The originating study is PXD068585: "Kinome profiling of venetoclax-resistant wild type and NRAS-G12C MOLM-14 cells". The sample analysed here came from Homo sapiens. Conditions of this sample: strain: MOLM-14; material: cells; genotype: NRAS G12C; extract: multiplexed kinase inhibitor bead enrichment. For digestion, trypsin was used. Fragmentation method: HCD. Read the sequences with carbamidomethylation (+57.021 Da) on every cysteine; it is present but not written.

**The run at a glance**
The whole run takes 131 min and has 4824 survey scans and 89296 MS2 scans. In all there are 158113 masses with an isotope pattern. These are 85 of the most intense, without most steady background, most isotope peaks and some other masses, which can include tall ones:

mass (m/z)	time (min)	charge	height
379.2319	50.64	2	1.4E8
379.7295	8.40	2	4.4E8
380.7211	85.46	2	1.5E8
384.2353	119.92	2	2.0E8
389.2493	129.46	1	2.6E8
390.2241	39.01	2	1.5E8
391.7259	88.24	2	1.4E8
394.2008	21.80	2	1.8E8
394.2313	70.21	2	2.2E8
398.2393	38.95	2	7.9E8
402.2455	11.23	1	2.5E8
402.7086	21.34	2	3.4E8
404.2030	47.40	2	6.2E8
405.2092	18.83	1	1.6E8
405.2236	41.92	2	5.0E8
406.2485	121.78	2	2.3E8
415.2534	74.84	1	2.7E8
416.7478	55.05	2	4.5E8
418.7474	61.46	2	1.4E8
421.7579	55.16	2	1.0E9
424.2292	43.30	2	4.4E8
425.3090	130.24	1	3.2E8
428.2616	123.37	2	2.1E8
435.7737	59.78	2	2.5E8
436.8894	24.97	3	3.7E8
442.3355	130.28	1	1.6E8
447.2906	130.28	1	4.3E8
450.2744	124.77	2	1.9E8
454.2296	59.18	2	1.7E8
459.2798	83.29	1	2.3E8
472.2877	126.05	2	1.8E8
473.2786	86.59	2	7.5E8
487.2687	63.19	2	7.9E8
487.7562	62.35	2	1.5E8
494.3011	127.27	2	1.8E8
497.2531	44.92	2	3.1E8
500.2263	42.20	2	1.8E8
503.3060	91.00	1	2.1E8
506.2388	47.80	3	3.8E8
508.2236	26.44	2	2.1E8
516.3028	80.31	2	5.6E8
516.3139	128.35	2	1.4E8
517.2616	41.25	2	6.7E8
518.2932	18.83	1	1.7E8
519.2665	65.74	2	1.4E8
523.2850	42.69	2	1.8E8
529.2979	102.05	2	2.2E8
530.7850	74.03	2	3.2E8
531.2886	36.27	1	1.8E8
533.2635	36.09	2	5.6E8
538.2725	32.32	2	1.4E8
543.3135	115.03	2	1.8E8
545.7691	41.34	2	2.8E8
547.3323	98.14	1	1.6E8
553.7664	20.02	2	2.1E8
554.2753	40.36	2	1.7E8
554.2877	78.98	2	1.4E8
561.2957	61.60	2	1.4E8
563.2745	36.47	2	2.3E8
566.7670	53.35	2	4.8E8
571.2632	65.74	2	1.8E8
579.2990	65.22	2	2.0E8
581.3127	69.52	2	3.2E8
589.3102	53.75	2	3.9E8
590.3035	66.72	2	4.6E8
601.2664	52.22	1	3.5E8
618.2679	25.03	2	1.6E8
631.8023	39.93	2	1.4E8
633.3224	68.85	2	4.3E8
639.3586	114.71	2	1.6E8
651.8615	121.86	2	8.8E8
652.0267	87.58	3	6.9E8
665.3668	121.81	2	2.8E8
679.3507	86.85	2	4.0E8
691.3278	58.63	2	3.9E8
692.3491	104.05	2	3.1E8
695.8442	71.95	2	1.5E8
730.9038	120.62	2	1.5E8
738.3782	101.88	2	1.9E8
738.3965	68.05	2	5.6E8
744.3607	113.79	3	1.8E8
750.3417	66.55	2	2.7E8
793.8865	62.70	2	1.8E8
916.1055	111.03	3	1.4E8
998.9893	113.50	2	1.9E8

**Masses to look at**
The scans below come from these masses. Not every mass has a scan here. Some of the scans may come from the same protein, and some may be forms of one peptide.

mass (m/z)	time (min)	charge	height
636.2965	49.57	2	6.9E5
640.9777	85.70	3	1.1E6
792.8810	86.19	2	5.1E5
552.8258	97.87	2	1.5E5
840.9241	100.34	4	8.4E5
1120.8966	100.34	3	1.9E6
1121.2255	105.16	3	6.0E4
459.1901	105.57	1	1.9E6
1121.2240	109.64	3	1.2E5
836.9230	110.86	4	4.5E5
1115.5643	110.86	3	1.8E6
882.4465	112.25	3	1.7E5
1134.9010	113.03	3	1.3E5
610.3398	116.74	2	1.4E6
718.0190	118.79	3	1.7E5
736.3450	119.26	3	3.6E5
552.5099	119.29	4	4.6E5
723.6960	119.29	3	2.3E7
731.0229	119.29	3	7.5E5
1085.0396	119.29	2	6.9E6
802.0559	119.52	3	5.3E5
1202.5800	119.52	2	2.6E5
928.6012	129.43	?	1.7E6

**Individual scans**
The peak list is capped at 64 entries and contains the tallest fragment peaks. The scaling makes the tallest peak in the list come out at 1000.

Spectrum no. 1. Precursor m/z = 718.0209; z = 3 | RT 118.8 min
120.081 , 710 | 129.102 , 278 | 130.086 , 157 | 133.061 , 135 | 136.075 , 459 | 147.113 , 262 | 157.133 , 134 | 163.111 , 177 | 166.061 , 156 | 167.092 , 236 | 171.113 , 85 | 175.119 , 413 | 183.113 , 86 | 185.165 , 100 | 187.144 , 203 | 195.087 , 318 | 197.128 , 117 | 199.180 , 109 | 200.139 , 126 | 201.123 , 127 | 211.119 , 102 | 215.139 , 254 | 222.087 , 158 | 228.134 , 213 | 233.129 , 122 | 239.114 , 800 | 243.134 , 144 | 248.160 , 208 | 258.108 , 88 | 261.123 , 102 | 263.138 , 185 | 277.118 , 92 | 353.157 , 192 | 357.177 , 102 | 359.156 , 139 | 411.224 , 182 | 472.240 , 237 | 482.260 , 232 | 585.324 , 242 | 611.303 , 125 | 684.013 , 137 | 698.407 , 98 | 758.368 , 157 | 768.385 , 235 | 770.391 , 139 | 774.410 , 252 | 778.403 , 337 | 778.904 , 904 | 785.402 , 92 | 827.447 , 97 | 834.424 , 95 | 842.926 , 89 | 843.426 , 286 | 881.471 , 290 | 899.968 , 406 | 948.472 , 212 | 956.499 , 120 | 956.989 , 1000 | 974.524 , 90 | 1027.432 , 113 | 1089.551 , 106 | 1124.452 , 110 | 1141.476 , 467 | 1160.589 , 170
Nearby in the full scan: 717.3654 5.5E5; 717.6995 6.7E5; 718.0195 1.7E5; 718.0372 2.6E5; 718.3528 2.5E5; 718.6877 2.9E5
Putative peptide: ITEQLIEAINN[Ammonia-loss]GDFEAYTK
Confidence: tentative
Other possibilities: ITEQLIEAIN[Ammonia-loss]NGDFEAYTK - speculative
What each peak is (best match): F immonium 120.081, y10 1141.476, Y immonium 136.075, y1-H2O 129.102, y1 147.113, b2 215.139, b5 585.324, b4 472.240, y4 482.260, y2 248.160, a2 187.144, y3 411.224, y6 758.368, y1-NH3 130.086, internal TEQ 359.156, y5 611.303, b2-H2O 197.128, y9 1027.432, y10-NH3 1124.452, b6 698.407, b7 827.447

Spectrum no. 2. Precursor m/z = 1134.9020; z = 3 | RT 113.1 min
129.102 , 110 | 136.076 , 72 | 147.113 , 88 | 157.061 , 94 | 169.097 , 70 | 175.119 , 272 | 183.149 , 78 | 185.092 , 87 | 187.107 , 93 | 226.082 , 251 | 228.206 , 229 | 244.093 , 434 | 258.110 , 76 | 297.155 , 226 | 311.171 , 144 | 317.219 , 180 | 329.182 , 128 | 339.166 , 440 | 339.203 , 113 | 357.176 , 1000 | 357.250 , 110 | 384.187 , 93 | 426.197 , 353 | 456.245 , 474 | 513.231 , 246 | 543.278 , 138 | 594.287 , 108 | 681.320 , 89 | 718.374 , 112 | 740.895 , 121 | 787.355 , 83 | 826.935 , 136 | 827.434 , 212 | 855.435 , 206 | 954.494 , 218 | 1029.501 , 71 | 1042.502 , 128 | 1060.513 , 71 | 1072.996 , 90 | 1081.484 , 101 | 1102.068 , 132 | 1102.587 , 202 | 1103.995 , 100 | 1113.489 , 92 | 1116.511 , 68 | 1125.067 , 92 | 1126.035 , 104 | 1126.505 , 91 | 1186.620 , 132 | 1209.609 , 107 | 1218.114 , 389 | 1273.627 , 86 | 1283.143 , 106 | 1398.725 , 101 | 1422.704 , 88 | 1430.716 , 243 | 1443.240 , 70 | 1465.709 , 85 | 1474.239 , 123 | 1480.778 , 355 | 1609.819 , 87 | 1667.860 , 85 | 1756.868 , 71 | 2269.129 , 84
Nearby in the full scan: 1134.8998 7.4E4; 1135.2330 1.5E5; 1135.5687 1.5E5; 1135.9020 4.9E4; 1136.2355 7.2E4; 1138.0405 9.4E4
Putative peptide: [Acetyl]-NSLVSPAQEPAPLQTAM[Oxidation]EPQTTVVHNATDGIK
Confidence: tentative
What each peak is: b3 357.176, b4 456.245, b3-H2O 339.166, b2 244.093, y23 2+ 1218.114, y14 1480.778, internal PAQE 426.197, b2-H2O 226.082, y27 2+ 1430.716, internal PAQ 297.155, y9 954.494, y8 855.435, y3 317.219, b5 543.278, a3 329.182, y28 2+ 1474.239, y14 2+ 740.895, internal PLQ 339.203, y7 718.374, y1-H2O 129.102, internal PAQEPA 594.287, y23-NH3 2+ 1209.609, b1 157.061, internal SPAQ 384.187, internal VS 187.107, y21-H2O 2+ 1125.067, y1 147.113, internal SP 185.092, y15 1609.819, y24-H2O 2+ 1273.627, y28-NH3 2+ 1465.709, internal QE 258.110, y16 1756.868, internal PA 169.097

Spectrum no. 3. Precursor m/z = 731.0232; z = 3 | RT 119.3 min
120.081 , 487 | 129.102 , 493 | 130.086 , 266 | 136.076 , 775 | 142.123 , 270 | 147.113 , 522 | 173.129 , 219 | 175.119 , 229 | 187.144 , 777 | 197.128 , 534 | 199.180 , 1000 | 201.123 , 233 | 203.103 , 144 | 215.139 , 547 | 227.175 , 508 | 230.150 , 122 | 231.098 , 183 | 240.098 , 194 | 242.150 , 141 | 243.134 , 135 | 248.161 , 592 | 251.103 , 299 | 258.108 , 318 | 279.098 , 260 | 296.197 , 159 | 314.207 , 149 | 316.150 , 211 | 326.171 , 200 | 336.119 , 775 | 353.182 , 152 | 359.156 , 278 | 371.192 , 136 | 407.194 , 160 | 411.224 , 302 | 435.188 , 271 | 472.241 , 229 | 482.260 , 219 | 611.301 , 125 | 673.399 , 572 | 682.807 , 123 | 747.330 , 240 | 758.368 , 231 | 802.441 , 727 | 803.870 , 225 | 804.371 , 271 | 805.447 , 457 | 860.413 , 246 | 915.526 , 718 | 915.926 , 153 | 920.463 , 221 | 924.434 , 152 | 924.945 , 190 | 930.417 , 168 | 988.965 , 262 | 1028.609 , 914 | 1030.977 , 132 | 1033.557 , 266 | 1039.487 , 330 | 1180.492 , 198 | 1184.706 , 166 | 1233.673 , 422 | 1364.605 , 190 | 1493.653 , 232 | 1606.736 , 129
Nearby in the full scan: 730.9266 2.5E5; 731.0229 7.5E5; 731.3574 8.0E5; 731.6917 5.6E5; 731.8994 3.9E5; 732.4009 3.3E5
Putative peptide: not identified

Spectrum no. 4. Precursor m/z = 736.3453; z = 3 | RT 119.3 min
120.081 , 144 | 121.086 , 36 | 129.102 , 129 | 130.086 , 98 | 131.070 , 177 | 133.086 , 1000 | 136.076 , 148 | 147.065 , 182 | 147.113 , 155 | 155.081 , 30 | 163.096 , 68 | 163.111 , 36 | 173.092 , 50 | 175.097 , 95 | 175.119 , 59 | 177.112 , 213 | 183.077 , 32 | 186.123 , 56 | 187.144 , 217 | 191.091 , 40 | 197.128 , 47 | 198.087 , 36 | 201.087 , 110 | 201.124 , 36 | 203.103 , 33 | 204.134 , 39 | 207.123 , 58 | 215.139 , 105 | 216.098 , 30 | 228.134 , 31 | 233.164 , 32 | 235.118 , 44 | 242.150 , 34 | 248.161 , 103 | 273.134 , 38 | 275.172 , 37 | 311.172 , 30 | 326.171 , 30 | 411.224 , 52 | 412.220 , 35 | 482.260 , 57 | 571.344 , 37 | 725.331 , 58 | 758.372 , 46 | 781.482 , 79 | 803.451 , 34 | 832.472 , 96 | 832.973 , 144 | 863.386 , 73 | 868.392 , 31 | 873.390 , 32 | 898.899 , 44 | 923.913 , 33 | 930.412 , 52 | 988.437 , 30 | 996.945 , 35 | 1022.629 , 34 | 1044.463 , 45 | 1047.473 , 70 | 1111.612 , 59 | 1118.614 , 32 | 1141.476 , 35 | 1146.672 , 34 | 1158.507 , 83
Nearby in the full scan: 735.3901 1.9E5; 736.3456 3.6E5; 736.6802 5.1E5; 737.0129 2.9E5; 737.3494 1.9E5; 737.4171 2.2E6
Putative peptide: ITEQLIEAINNGDFEAYTK with a calcium ion in place of two protons (+37.947 Da); the site is not settled
Confidence: good
What each peak is: a2 187.144, y1 147.113, Y immonium 136.076, F immonium 120.081, y1-H2O 129.102, b2 215.139, y2 248.161, y1-NH3 130.086, y10 1158.507, y18 2+ 1047.473, y4 482.260, y8 930.412, y3 411.224, b2-H2O 197.128, y6 758.372, y9 1044.463, F immonium M+1 121.086, y17 2+ 996.945, y10-NH3 1141.476, y16-NH3 2+ 923.913, y15 2+ 868.392, b3-H2O 326.171, y17-NH3 2+ 988.437

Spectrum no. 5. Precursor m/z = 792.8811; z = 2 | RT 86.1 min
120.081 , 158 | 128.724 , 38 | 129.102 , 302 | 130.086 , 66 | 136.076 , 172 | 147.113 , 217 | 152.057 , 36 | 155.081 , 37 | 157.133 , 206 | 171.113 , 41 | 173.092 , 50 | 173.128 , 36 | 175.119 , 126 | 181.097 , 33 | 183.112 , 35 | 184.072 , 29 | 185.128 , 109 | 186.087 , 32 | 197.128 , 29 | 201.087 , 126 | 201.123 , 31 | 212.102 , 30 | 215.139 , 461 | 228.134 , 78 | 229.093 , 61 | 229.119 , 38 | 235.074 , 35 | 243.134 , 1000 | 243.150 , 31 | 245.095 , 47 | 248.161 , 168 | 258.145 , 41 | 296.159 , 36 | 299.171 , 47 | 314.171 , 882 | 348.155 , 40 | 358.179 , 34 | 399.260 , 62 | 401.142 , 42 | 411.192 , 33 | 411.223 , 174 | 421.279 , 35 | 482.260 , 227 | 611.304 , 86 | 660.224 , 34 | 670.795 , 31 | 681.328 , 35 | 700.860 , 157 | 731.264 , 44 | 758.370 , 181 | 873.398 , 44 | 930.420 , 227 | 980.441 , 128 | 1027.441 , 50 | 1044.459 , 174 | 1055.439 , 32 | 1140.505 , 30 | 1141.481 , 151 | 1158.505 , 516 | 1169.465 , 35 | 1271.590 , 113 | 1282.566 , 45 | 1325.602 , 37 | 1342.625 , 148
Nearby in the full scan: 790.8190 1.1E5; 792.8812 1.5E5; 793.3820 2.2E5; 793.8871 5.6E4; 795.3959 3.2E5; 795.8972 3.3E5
Relative to scan 4, the neutral mass is about 622.27 Da lighter. The peaks in common include scan 4's y1, y2, y3, y4, y6, y8, y9 and y10.
Putative peptide: IEAINNGDFEAYTK
Confidence: firm
What each peak is: b2 243.134, b3 314.171, y10 1158.505, a2 215.139, y1-H2O 129.102, y4 482.260, y8 930.420, y1 147.113, internal AI-CO 157.133, y6 758.370, y3 411.223, y9 1044.459, Y immonium 136.076, y2 248.161, F immonium 120.081, y10-NH3 1141.481, y12 1342.625, internal EA 201.087, y11 1271.590, internal AI 185.128, y5 611.304, internal IN 228.134, y1-NH3 130.086, internal NN 229.093, y9-NH3 1027.441, internal EA-CO 173.092, internal AIN 299.171, y7 873.398, internal NNGD 401.142, internal FEA 348.155, y12-NH3 1325.602, b3-H2O 296.159, y10-H2O 1140.505

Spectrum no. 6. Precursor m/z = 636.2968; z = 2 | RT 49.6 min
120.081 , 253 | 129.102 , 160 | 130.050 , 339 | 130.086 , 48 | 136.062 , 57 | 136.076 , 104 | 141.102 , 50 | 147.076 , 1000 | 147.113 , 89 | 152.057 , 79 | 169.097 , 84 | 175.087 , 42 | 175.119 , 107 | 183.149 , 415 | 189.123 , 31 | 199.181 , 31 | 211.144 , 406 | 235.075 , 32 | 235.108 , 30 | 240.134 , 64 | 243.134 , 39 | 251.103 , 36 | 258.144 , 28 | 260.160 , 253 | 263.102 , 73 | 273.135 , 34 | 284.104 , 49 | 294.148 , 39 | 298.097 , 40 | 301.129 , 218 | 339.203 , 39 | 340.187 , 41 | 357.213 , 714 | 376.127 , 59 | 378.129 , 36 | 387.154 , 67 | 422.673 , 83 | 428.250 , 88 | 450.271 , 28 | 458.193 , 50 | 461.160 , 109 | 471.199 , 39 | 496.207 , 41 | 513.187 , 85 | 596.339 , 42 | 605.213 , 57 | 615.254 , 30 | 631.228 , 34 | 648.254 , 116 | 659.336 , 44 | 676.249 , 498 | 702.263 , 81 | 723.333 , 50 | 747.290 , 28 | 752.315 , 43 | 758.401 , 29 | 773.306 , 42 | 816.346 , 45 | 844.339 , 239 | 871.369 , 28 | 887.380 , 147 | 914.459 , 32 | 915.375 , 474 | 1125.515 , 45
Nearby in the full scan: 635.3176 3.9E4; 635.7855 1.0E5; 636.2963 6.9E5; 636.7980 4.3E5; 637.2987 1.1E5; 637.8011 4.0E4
Putative peptide: YHCSGAPAAPLQ
Confidence: firm
What each peak is: y1 147.076, y3 357.213, b6 676.249, b9 915.375, internal PL-CO 183.149, internal PL 211.144, y1-NH3 130.050, y2 260.160, b8 844.339, b2 301.129, a9 887.380, a6 648.254, b3 461.160, Y immonium 136.076, y4 428.250, internal AP 169.097, b8 2+ 422.673, b7 2+ 387.154, internal APA 240.134, internal CSGA 376.127, b5 605.213, b9 2+ 458.193, internal AP-CO 141.102, b11 1125.515, a8 816.346, b7 773.306, y6 596.339, y3-NH3 340.187, internal HC 298.097, y2-NH3 243.134, y3-H2O 339.203, a2 273.135, internal PAAPL 450.271

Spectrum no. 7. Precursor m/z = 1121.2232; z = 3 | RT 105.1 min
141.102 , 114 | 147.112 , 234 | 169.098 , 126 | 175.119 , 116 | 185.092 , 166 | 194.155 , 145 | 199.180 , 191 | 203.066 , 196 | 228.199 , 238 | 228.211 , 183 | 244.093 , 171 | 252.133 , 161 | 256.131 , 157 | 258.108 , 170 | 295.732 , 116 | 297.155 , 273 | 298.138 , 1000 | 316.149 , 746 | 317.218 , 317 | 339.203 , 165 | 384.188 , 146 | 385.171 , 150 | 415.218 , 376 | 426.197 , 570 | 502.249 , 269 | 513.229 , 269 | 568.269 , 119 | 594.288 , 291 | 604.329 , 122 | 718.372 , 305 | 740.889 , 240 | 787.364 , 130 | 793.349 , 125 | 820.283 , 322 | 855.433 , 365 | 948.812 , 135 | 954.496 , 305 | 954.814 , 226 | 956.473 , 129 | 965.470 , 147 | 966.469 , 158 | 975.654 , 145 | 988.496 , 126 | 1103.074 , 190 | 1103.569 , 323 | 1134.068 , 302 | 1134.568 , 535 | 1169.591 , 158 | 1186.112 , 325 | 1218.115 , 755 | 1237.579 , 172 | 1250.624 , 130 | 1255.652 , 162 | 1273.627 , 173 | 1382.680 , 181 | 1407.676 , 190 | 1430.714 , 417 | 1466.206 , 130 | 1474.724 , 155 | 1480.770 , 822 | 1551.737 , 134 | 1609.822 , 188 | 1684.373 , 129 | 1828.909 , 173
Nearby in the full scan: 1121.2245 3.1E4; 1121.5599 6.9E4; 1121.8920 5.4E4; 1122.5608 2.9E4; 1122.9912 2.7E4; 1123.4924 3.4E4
Putative peptide: N[Deamidated]SLVSPAQEPAPLQTAM[Oxidation]EPQTTVVHNATDGIK
Confidence: good
What each peak is: b3-H2O 298.138, y14 1480.770, y23 2+ 1218.115, b3 316.149, internal PAQE 426.197, y21 2+ M+1 1134.568, y27 2+ 1430.714, b4 415.218, y8 855.433, y23-CH4SO 2+ 1186.112, y3 317.218, y7 718.372, y9 954.496, y21 2+ 1134.068, internal PAQEPA 594.288, internal PAQ 297.155, b5 502.249, y14 2+ 740.889, y1 147.112, b2 203.066, y15 1609.822, y24-H2O 2+ 1273.627, internal QE 258.108, internal SP 185.092, internal PLQ 339.203, y12 1255.652, y22 2+ 1169.591, internal SPA 256.131, internal SPAQ 384.188, b30 2+ 1551.737, internal PA 169.098, y6 604.329, internal PA-CO 141.102

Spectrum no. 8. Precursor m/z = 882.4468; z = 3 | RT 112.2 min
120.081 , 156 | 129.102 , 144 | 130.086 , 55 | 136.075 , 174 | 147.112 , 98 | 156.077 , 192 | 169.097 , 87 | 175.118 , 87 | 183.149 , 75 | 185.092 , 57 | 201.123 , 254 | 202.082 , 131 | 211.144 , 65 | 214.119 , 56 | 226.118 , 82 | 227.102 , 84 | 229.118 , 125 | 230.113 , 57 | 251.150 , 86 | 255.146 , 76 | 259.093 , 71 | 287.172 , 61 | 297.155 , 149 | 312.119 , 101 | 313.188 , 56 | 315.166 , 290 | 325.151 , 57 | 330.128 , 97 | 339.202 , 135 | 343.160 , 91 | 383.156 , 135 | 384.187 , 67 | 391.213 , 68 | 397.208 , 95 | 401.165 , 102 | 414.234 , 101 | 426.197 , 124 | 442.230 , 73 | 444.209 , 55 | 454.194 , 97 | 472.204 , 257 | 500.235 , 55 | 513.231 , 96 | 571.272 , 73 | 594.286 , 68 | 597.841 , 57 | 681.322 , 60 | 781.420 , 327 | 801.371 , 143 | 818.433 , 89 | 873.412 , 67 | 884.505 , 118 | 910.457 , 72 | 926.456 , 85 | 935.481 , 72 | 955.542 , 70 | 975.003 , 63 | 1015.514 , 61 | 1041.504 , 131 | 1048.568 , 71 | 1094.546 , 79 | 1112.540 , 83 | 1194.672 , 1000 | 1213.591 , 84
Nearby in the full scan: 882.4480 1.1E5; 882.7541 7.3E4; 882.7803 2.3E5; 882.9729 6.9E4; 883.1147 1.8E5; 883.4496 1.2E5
Putative peptide: NSLVSPAQEPAPLQTAMEPQTTVVH
Confidence: firm
What each peak is: y7 781.420, b3 315.166, y1 156.077, b3-H2O 297.155, internal PLQ 339.202, y9 1041.504, b2 202.082, internal PAQE 426.197, b4 414.234, b4-NH3 397.208, b9 926.456, y11 1213.591, y10 1112.540, b11 1094.546, y2 255.146, y8 910.457, y7 2+ 391.213, internal PAQEPA 594.286, internal SPAQ 384.187, a3 287.172

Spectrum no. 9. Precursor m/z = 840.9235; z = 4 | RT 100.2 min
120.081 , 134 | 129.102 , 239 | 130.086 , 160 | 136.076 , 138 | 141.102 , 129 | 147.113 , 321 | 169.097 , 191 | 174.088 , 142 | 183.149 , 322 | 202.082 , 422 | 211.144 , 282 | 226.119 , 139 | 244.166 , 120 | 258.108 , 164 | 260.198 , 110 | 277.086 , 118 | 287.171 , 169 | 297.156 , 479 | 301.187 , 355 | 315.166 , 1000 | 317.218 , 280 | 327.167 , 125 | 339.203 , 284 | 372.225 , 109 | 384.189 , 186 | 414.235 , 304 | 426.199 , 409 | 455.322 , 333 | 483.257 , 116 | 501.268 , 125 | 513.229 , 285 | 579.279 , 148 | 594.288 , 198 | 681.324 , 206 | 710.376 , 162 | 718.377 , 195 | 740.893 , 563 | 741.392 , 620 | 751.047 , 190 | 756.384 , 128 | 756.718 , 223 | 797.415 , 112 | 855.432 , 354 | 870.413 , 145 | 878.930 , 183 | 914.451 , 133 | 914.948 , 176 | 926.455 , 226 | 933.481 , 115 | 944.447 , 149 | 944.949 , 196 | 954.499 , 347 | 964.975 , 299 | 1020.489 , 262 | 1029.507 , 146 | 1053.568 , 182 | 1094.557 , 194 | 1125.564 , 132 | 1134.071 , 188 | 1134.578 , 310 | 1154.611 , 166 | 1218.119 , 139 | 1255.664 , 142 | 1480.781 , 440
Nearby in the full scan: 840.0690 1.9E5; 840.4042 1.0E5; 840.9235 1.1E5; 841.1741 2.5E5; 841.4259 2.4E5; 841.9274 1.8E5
Relative to scan 7, this peptide measures about 0.98 Da lighter. Recurring here: that scan's y7, y8, y9, y12, y14, y14 2+, y21 2+ and y23 2+. Moved by the same mass: scan 7's b2 to 202.082, b3 to 315.166, b4 to 414.235, b5 to 501.268.
Putative peptide: NSLVSPAQEPAPLQTAM[Oxidation]EPQTTVVHNATDGIK
Confidence: firm
What each peak is: b3 315.166, y14 2+ M+1 741.392, y14 2+ 740.893, b3-H2O 297.156, y14 1480.781, b2 202.082, internal PAQE 426.199, y8 855.432, y9 954.499, internal PL-CO 183.149, y1 147.113, y21 2+ M+1 1134.578, b4 414.235, y18 2+ 964.975, internal PLQ 339.203, internal PL 211.144, y3 317.218, y19-NH3 2+ 1020.489, y1-H2O 129.102, b9 926.455, y21 3+ M+1 756.718, internal PAQEPA 594.288, y7 718.377, b11 1094.557, internal PA 169.097, y21 2+ 1134.071, internal SPAQ 384.189, y16 2+ 878.930, y10 1053.568, y17 2+ M+1 914.948, a3 287.171, y11 1154.611, internal QE 258.108, y1-NH3 130.086, y16-NH3 2+ 870.413, y12 1255.664, a2 174.088, internal PQ 226.119, y23 2+ 1218.119, y17 2+ 914.451, y21-NH3 2+ 1125.564, internal PA-CO 141.102, y21 3+ 756.384, b5 501.268, internal PQT 327.167, internal M[Oxidation]E 277.086, b5-H2O 483.257, b8 797.415, y2 260.198

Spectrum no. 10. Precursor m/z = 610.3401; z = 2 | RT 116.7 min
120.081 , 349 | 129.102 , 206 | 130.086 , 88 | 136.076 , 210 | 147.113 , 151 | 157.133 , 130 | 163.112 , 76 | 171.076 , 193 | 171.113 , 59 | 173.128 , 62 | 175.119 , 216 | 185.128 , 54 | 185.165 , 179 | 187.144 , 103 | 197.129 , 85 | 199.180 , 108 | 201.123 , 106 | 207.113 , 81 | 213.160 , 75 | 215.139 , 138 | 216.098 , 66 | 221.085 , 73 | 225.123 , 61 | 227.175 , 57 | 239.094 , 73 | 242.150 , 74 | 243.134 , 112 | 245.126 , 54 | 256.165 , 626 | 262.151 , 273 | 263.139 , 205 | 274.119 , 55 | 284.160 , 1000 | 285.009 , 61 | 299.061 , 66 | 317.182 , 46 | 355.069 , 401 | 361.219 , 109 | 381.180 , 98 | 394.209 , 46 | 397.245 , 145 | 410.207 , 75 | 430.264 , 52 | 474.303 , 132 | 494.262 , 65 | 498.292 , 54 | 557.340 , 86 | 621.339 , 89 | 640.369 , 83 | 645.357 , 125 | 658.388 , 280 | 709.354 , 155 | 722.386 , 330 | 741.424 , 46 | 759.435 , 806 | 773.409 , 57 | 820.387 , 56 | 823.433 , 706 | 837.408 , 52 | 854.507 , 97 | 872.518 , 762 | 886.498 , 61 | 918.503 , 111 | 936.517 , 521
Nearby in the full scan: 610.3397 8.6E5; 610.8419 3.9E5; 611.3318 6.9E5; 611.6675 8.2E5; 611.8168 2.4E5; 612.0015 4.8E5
Putative peptide: [Acetyl]-GAILTTM[Oxidation]LVSR
Confidence: good
What each peak is: b3 284.160, y7-CH4SO 759.435, y8-CH4SO 872.518, y7 823.433, a3 256.165, y8 936.517, y6 722.386, y6-CH4SO 658.388, y2 262.151, y1 175.119, b2 171.076, internal LV-CO 185.165, b4 397.245, internal LT 215.139, y4 474.303, internal AI-CO 157.133, y8-H2O 918.503, y3 361.219, internal IL-CO 199.180, internal LT-CO 187.144, y5 621.339, y5-CH4SO 557.340, internal LT-H2O 197.129, internal LV 213.160, internal IL 227.175, internal AI 185.128, b5 498.292, y2-NH3 245.126

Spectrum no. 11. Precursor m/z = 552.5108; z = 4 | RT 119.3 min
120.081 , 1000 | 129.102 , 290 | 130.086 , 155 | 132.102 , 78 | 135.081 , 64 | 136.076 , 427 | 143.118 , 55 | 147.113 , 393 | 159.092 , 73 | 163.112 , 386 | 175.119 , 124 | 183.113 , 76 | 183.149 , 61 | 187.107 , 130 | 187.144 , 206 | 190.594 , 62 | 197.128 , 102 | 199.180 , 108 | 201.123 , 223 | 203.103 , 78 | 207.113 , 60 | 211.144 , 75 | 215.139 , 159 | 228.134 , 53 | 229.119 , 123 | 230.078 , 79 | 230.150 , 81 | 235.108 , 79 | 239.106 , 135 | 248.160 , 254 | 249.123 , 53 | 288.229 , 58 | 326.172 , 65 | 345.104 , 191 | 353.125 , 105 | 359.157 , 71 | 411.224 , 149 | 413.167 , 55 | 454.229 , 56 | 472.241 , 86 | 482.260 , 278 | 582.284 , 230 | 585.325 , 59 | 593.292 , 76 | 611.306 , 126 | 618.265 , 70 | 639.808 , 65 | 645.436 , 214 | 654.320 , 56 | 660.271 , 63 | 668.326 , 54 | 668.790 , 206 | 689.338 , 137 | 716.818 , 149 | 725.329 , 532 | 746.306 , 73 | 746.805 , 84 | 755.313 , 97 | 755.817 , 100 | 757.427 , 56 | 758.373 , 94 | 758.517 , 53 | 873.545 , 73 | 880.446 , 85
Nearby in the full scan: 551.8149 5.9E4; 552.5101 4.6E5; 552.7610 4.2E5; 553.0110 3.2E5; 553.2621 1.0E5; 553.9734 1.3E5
Same neutral mass as scan 4, in a different charge state and at about the same time. A modification may sit on another residue here, which would move the fragments between the two sites. The peaks in common include scan 4's b2, y1, y2, y3, y4 and y6.
Putative peptide: ITEQLIEAINNGDFEAYTK with a calcium ion in place of two protons (+37.947 Da); the site is not settled
Confidence: good
What each peak is: F immonium 120.081, Y immonium 136.076, y1 147.113, y1-H2O 129.102, y4 482.260, y2 248.160, a2 187.144, b2 215.139, y1-NH3 130.086, y3 411.224, y5 611.306, b2-H2O 197.128, y13 2+ M+1 755.817, y13 2+ 755.313, y6 758.373, b4 472.241, y13-NH3 2+ 746.805, y2-H2O 230.150, internal AY 235.108, y5-H2O 593.292, y13-H2O 2+ 746.306, internal TEQ 359.157, b3-H2O 326.172, internal AY-CO 207.113, b5 585.325, b4-H2O 454.229, internal IN 228.134

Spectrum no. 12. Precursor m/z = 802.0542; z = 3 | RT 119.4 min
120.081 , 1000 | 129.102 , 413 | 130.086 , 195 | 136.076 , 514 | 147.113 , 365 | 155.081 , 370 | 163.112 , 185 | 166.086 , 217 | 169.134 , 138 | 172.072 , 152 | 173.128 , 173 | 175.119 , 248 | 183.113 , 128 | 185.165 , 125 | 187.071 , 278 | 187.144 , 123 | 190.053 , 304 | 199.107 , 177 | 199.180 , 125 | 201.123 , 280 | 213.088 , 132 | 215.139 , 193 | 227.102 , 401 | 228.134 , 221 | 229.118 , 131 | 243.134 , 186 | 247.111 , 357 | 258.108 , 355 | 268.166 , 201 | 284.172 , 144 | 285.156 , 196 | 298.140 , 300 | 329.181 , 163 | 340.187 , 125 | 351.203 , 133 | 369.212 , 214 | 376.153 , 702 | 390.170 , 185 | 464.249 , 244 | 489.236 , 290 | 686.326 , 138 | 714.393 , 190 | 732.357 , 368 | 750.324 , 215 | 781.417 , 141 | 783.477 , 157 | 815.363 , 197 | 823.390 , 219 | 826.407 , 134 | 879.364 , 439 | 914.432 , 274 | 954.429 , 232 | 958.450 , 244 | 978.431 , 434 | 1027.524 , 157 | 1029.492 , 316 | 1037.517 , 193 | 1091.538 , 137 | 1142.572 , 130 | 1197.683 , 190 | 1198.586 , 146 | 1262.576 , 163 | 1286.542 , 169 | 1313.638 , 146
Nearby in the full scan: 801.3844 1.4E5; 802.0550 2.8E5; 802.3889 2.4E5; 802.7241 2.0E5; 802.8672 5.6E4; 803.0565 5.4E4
Putative peptide: PGLTSFEPEALGNLVEGM[Oxidation]DFHK
Confidence: firm
What each peak is: F immonium 120.081, y7 879.364, y8 978.431, y1-H2O 129.102, b2 155.081, b7 732.357, y1 147.113, b10 1029.492, internal PEA 298.140, y8-CH4SO 914.432, b9 958.450, y6 750.324, b4 369.212, b3 268.166, y7-CH4SO 815.363, internal LGN 285.156, y1-NH3 130.086, y11 1262.576, y9-CH4SO 1027.524, b13 1313.638, y11-CH4SO 1198.586, y2 284.172, y6-CH4SO 686.326, b4-H2O 351.203, b11 1142.572

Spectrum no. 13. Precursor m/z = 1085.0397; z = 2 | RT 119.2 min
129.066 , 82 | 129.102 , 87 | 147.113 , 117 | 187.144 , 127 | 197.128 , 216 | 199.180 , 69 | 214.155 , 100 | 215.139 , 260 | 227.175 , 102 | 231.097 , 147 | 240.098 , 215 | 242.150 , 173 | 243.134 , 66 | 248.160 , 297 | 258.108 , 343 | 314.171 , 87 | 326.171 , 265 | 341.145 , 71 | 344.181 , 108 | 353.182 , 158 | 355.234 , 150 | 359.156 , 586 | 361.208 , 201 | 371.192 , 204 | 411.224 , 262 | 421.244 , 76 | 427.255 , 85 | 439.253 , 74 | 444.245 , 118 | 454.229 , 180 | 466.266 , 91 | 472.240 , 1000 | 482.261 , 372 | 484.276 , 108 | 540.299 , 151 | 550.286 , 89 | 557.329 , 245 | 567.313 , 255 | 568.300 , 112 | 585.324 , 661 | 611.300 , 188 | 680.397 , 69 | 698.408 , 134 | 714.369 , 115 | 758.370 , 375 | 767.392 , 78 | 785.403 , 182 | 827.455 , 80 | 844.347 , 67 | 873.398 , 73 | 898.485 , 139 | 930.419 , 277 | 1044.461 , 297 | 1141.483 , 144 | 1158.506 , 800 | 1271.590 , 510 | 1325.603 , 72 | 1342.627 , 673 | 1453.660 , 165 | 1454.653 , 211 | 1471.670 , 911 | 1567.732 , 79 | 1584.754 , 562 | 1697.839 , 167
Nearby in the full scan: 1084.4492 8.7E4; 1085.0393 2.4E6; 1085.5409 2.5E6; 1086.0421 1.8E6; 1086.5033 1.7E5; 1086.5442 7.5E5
Compared with scan 4, this peptide measures about 37.95 Da lighter. The peaks in common include that scan's y1, y2, y3, y4, y6, y8, y9 and y10.
Putative peptide: ITEQLIEAINNGDFEAYTK
Confidence: firm
What each peak is: b4 472.240, y13 1471.670, y10 1158.506, y12 1342.627, b5 585.324, internal TEQ 359.156, y14 1584.754, y11 1271.590, y6 758.370, y4 482.261, internal EQ 258.108, y2 248.160, y9 1044.461, y8 930.419, b3-H2O 326.171, y3 411.224, b2 215.139, b5-H2O 567.313, a5 557.329, b2-H2O 197.128, internal EQ-H2O 240.098, y13-NH3 1454.653, internal EQL 371.192, y5 611.300, b4-H2O 454.229, internal QL 242.150, y15 1697.839, y13-H2O 1453.660, internal EQL-H2O 353.182, internal QLI 355.234, internal TE 231.097, y10-NH3 1141.483, b8 898.485, b6 698.408, a2 187.144, a4 444.245, y1 147.113, b5-NH3 568.300, b3 344.181, internal EQLI 484.276, internal LI 227.175, internal QL-CO 214.155, y1-H2O 129.102, internal IEA 314.171, internal LIEA 427.255, b7 827.455, y14-NH3 1567.732, y7 873.398, y12-NH3 1325.603, internal TEQ-H2O 341.145, b6-H2O 680.397, internal LI-CO 199.180, internal IE 243.134

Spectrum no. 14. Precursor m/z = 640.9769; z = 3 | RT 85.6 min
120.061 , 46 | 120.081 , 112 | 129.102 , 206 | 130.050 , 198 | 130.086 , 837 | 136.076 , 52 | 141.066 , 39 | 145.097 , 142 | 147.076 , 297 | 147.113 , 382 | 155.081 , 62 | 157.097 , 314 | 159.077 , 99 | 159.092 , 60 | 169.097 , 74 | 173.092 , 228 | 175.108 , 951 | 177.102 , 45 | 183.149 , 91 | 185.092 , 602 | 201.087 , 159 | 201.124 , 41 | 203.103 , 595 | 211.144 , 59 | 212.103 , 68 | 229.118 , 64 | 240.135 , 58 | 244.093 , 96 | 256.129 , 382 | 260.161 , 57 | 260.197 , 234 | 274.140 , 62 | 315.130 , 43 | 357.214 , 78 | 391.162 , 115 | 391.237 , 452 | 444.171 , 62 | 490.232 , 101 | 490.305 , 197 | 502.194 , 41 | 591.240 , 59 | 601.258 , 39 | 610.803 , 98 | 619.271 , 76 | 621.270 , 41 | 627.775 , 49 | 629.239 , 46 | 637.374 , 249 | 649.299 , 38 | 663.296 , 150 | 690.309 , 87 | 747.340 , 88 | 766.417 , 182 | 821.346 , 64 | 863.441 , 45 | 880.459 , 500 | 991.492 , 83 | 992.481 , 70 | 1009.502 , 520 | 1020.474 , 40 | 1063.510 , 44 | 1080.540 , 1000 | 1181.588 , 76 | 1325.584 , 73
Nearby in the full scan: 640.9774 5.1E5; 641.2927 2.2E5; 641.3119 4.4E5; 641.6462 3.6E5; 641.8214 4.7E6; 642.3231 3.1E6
Compared with scan 6, the neutral mass is about 649.33 Da heavier. Shared peaks include that scan's y1, y2 and y3. Moved by the same mass, divided by the ion's charge: that scan's b6 to 1325.584 (b11 here), b8 2+ to 747.340 (b13 2+ here).
Putative peptide: WLNVHYHCSGAPAAPLQ
Confidence: good
What each peak is: y1 147.076, y1-NH3 130.050, b11 2+ 663.296, b13 2+ 747.340, y3 357.214, b11 1325.584, W immonium 159.092, y2 260.161, Y immonium 136.076, b10 2+ 627.775
Probable co-eluting peptide: TTAENEFVMLK (2+, m/z 641.82): y1 147.113, b2 203.103, y2 260.197, b3 274.140, y3 391.237, y4 490.305, y5 637.374, y6 766.417, y7 880.459, y8 1009.502, y9 1080.540, y10 1181.588

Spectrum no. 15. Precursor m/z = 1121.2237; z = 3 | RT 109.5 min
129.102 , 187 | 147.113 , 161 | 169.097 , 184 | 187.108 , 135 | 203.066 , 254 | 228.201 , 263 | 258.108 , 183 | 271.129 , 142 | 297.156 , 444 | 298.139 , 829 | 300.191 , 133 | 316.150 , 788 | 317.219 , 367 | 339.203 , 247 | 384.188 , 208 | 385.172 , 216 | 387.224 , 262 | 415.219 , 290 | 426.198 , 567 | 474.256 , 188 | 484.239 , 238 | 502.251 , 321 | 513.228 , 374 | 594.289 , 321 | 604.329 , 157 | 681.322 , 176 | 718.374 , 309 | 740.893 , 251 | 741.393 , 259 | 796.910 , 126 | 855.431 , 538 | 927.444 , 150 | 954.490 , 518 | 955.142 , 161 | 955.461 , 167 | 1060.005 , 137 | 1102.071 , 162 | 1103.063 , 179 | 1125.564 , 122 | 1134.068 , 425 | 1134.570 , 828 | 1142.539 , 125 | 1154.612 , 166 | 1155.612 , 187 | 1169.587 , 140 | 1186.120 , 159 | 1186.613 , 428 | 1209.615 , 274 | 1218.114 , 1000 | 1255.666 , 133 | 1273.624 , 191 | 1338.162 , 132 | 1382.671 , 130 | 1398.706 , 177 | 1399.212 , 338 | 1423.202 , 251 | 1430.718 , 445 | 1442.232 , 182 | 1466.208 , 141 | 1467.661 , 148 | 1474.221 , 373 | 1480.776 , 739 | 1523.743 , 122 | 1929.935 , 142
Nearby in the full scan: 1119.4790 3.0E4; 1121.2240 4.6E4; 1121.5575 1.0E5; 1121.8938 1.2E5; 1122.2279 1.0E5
The same precursor as scan 7, but 4 min later. Shared peaks include that scan's y8, y12, y14, y14 2+, y21 2+, y22 2+, y23 2+ and y27 2+.
Putative peptide: N[Deamidated]SLVSPAQEPAPLQTAM[Oxidation]EPQTTVVHNATDGIK
Confidence: good
What each peak is: y23 2+ 1218.114, b3-H2O 298.139, y21 2+ M+1 1134.570, b3 316.150, y14 1480.776, internal PAQE 426.198, y8 855.431, y27 2+ 1430.718, internal PAQ 297.156, y23-CH4SO 2+ M+1 1186.613, y21 2+ 1134.068, y28 2+ 1474.221, y3 317.219, y27-CH4SO 2+ M+1 1399.212, internal PAQEPA 594.289, b5 502.251, y7 718.374, b4 415.219, a4 387.224, y14 2+ M+1 741.393, b2 203.066, y14 2+ 740.893, internal PLQ 339.203, b5-H2O 484.239, internal SPAQ 384.188, y24-H2O 2+ 1273.624, a5 474.256, y11 M+1 1155.612, y1-H2O 129.102, internal PA 169.097, internal QE 258.108, y28-CH4SO 2+ 1442.232, y27-CH4SO 2+ 1398.706, y11 1154.612, y21-CH4SO 2+ 1102.071, y1 147.113, y23-CH4SO 2+ 1186.120, y6 604.329, b9 927.444, y22 2+ 1169.587, internal VS 187.108, y12 1255.666, y3-NH3 300.191, y25-NH3 2+ 1338.162, y21-NH3 2+ 1125.564

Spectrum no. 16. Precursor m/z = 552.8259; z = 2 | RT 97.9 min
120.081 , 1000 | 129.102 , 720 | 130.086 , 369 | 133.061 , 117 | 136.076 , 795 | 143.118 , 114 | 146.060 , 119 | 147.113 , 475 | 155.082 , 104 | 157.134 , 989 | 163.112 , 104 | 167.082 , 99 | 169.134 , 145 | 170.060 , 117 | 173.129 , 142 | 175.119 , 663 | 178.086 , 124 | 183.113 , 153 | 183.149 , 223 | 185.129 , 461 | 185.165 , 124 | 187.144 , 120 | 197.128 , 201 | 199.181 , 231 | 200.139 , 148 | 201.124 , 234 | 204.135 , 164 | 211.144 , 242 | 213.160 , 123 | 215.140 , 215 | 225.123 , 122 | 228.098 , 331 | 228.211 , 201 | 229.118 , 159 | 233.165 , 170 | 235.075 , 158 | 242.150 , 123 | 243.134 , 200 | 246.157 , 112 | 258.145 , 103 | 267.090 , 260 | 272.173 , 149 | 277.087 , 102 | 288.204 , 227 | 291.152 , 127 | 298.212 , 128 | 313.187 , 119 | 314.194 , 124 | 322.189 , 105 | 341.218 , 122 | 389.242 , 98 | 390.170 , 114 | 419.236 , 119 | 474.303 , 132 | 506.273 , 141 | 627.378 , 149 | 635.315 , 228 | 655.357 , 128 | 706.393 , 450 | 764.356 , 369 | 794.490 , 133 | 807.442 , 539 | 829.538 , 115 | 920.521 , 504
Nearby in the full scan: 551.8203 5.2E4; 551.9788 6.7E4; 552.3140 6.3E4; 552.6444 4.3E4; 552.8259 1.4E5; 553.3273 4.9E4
Putative peptide: AILTTMLVSR
Confidence: firm
What each peak is: a2 157.134, y1 175.119, y7 807.442, y8 920.521, b2 185.129, y6 706.393, y4 474.303, b3 298.212

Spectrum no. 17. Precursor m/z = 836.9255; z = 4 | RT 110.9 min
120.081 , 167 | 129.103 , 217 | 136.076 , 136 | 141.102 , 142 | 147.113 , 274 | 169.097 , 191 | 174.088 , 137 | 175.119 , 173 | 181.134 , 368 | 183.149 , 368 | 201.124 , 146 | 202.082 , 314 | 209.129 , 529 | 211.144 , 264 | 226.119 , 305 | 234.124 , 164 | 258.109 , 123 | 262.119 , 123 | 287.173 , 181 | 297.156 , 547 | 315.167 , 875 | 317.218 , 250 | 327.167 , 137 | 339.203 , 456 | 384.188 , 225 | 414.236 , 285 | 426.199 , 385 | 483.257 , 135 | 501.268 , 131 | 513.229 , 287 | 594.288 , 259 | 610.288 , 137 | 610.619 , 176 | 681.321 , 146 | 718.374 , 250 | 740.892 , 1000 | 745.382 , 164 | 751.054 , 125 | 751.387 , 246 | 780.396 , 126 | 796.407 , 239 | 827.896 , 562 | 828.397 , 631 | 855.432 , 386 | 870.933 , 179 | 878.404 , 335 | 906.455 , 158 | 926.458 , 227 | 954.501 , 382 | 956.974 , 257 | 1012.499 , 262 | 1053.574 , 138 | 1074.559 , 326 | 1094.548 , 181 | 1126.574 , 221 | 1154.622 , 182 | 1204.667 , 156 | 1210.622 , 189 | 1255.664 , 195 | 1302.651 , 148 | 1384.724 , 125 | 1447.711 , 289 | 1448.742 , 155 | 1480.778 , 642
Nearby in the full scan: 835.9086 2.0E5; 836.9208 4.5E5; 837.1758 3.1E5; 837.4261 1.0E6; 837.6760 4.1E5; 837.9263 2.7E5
Against scan 9, this peptide measures about 15.99 Da lighter. Recurring here: that scan's y7, y8, y9, y10, y11, y12, y14 and y14 2+. Moved by the same mass, divided by the ion's charge: scan 9's y16 2+ to 870.933, y17 2+ to 906.455, y18 2+ to 956.974, y21 3+ to 751.054.
Putative peptide: NSLVSPAQEPAPLQTAMEPQTTVVHNATDGIK
Confidence: firm
What each peak is: y14 2+ 740.892, b3 315.167, y14 1480.778, b3-H2O 297.156, internal PLQ 339.203, y8 855.432, internal PAQE 426.199, y9 954.501, internal PL-CO 183.149, b2 202.082, internal PQ 226.119, b4 414.236, y1 147.113, internal PL 211.144, y19-NH3 2+ 1012.499, internal PAQEPA 594.288, y18 2+ 956.974, y3 317.218, y7 718.374, y21 3+ M+1 751.387, y15-H2O 2+ 796.407, b9 926.458, internal SPAQ 384.188, y1-H2O 129.103, y12 1255.664, internal PA 169.097, y11 1154.622, b11 1094.548, a3 287.173, y16 2+ 870.933, y17 2+ 906.455, internal SL 201.124, internal PA-CO 141.102, y10 1053.574, a2 174.088, internal PQT 327.167, b5-H2O 483.257, b5 501.268, b8-NH3 780.396, y21 3+ 751.054, internal QE 258.109

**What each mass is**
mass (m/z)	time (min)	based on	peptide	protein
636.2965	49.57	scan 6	YHCSGAPAAPLQ	CAMK2G
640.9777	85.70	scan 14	WLNVHYHCSGAPAAPLQ	CAMK2G
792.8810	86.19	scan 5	IEAINNGDFEAYTK	CAMK2G (or a close relative)
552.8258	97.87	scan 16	AILTTMLVSR	CAMK2G
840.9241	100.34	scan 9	NSLVSPAQEPAPLQTAM[Oxidation]EPQTTVVHNATDGIK	CAMK2G
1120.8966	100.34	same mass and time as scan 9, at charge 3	NSLVSPAQEPAPLQTAM[Oxidation]EPQTTVVHNATDGIK	CAMK2G
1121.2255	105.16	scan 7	N[Deamidated]SLVSPAQEPAPLQTAM[Oxidation]EPQTTVVHNATDGIK	CAMK2G
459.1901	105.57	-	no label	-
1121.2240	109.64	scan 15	N[Deamidated]SLVSPAQEPAPLQTAM[Oxidation]EPQTTVVHNATDGIK	CAMK2G
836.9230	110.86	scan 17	NSLVSPAQEPAPLQTAMEPQTTVVHNATDGIK	CAMK2G
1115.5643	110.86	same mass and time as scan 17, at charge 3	NSLVSPAQEPAPLQTAMEPQTTVVHNATDGIK	CAMK2G
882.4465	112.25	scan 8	NSLVSPAQEPAPLQTAMEPQTTVVH	CAMK2G
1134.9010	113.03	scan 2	[Acetyl]-NSLVSPAQEPAPLQTAM[Oxidation]EPQTTVVHNATDGIK (only a guess)	CAMK2G, if the peptide is right
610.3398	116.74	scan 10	[Acetyl]-GAILTTM[Oxidation]LVSR	CAMK2G
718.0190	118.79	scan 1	ITEQLIEAINN[Ammonia-loss]GDFEAYTK (only a guess)	CAMK2G, if the peptide is right
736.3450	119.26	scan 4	ITEQLIEAINNGDFEAYTK with a calcium ion in place of two protons (+37.947 Da); the site is not settled	CAMK2G
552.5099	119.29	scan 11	ITEQLIEAINNGDFEAYTK with a calcium ion in place of two protons (+37.947 Da) (unlocalised)	CAMK2G
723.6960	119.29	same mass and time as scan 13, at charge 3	ITEQLIEAINNGDFEAYTK	CAMK2G
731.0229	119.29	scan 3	no label	-
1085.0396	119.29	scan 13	ITEQLIEAINNGDFEAYTK	CAMK2G
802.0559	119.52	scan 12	PGLTSFEPEALGNLVEGM[Oxidation]DFHK	CAMK2G
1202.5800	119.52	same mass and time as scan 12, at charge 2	PGLTSFEPEALGNLVEGM[Oxidation]DFHK	CAMK2G
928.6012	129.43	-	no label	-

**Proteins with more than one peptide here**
- Scans 4, 5, 6, 7, 8, 9, 10, 11, 12, 13, 14, 15, 16 and 17: 9 peptides of Calcium/calmodulin-dependent protein kinase type II subunit gamma (CAMK2G, Q13555). These scans cover residues 302-312, 348-379, 433-451, 455-476 and 542-558 of its 558 residues. 1 of the peptides could also come from a close relative. Scans 1 and 2 may belong here too.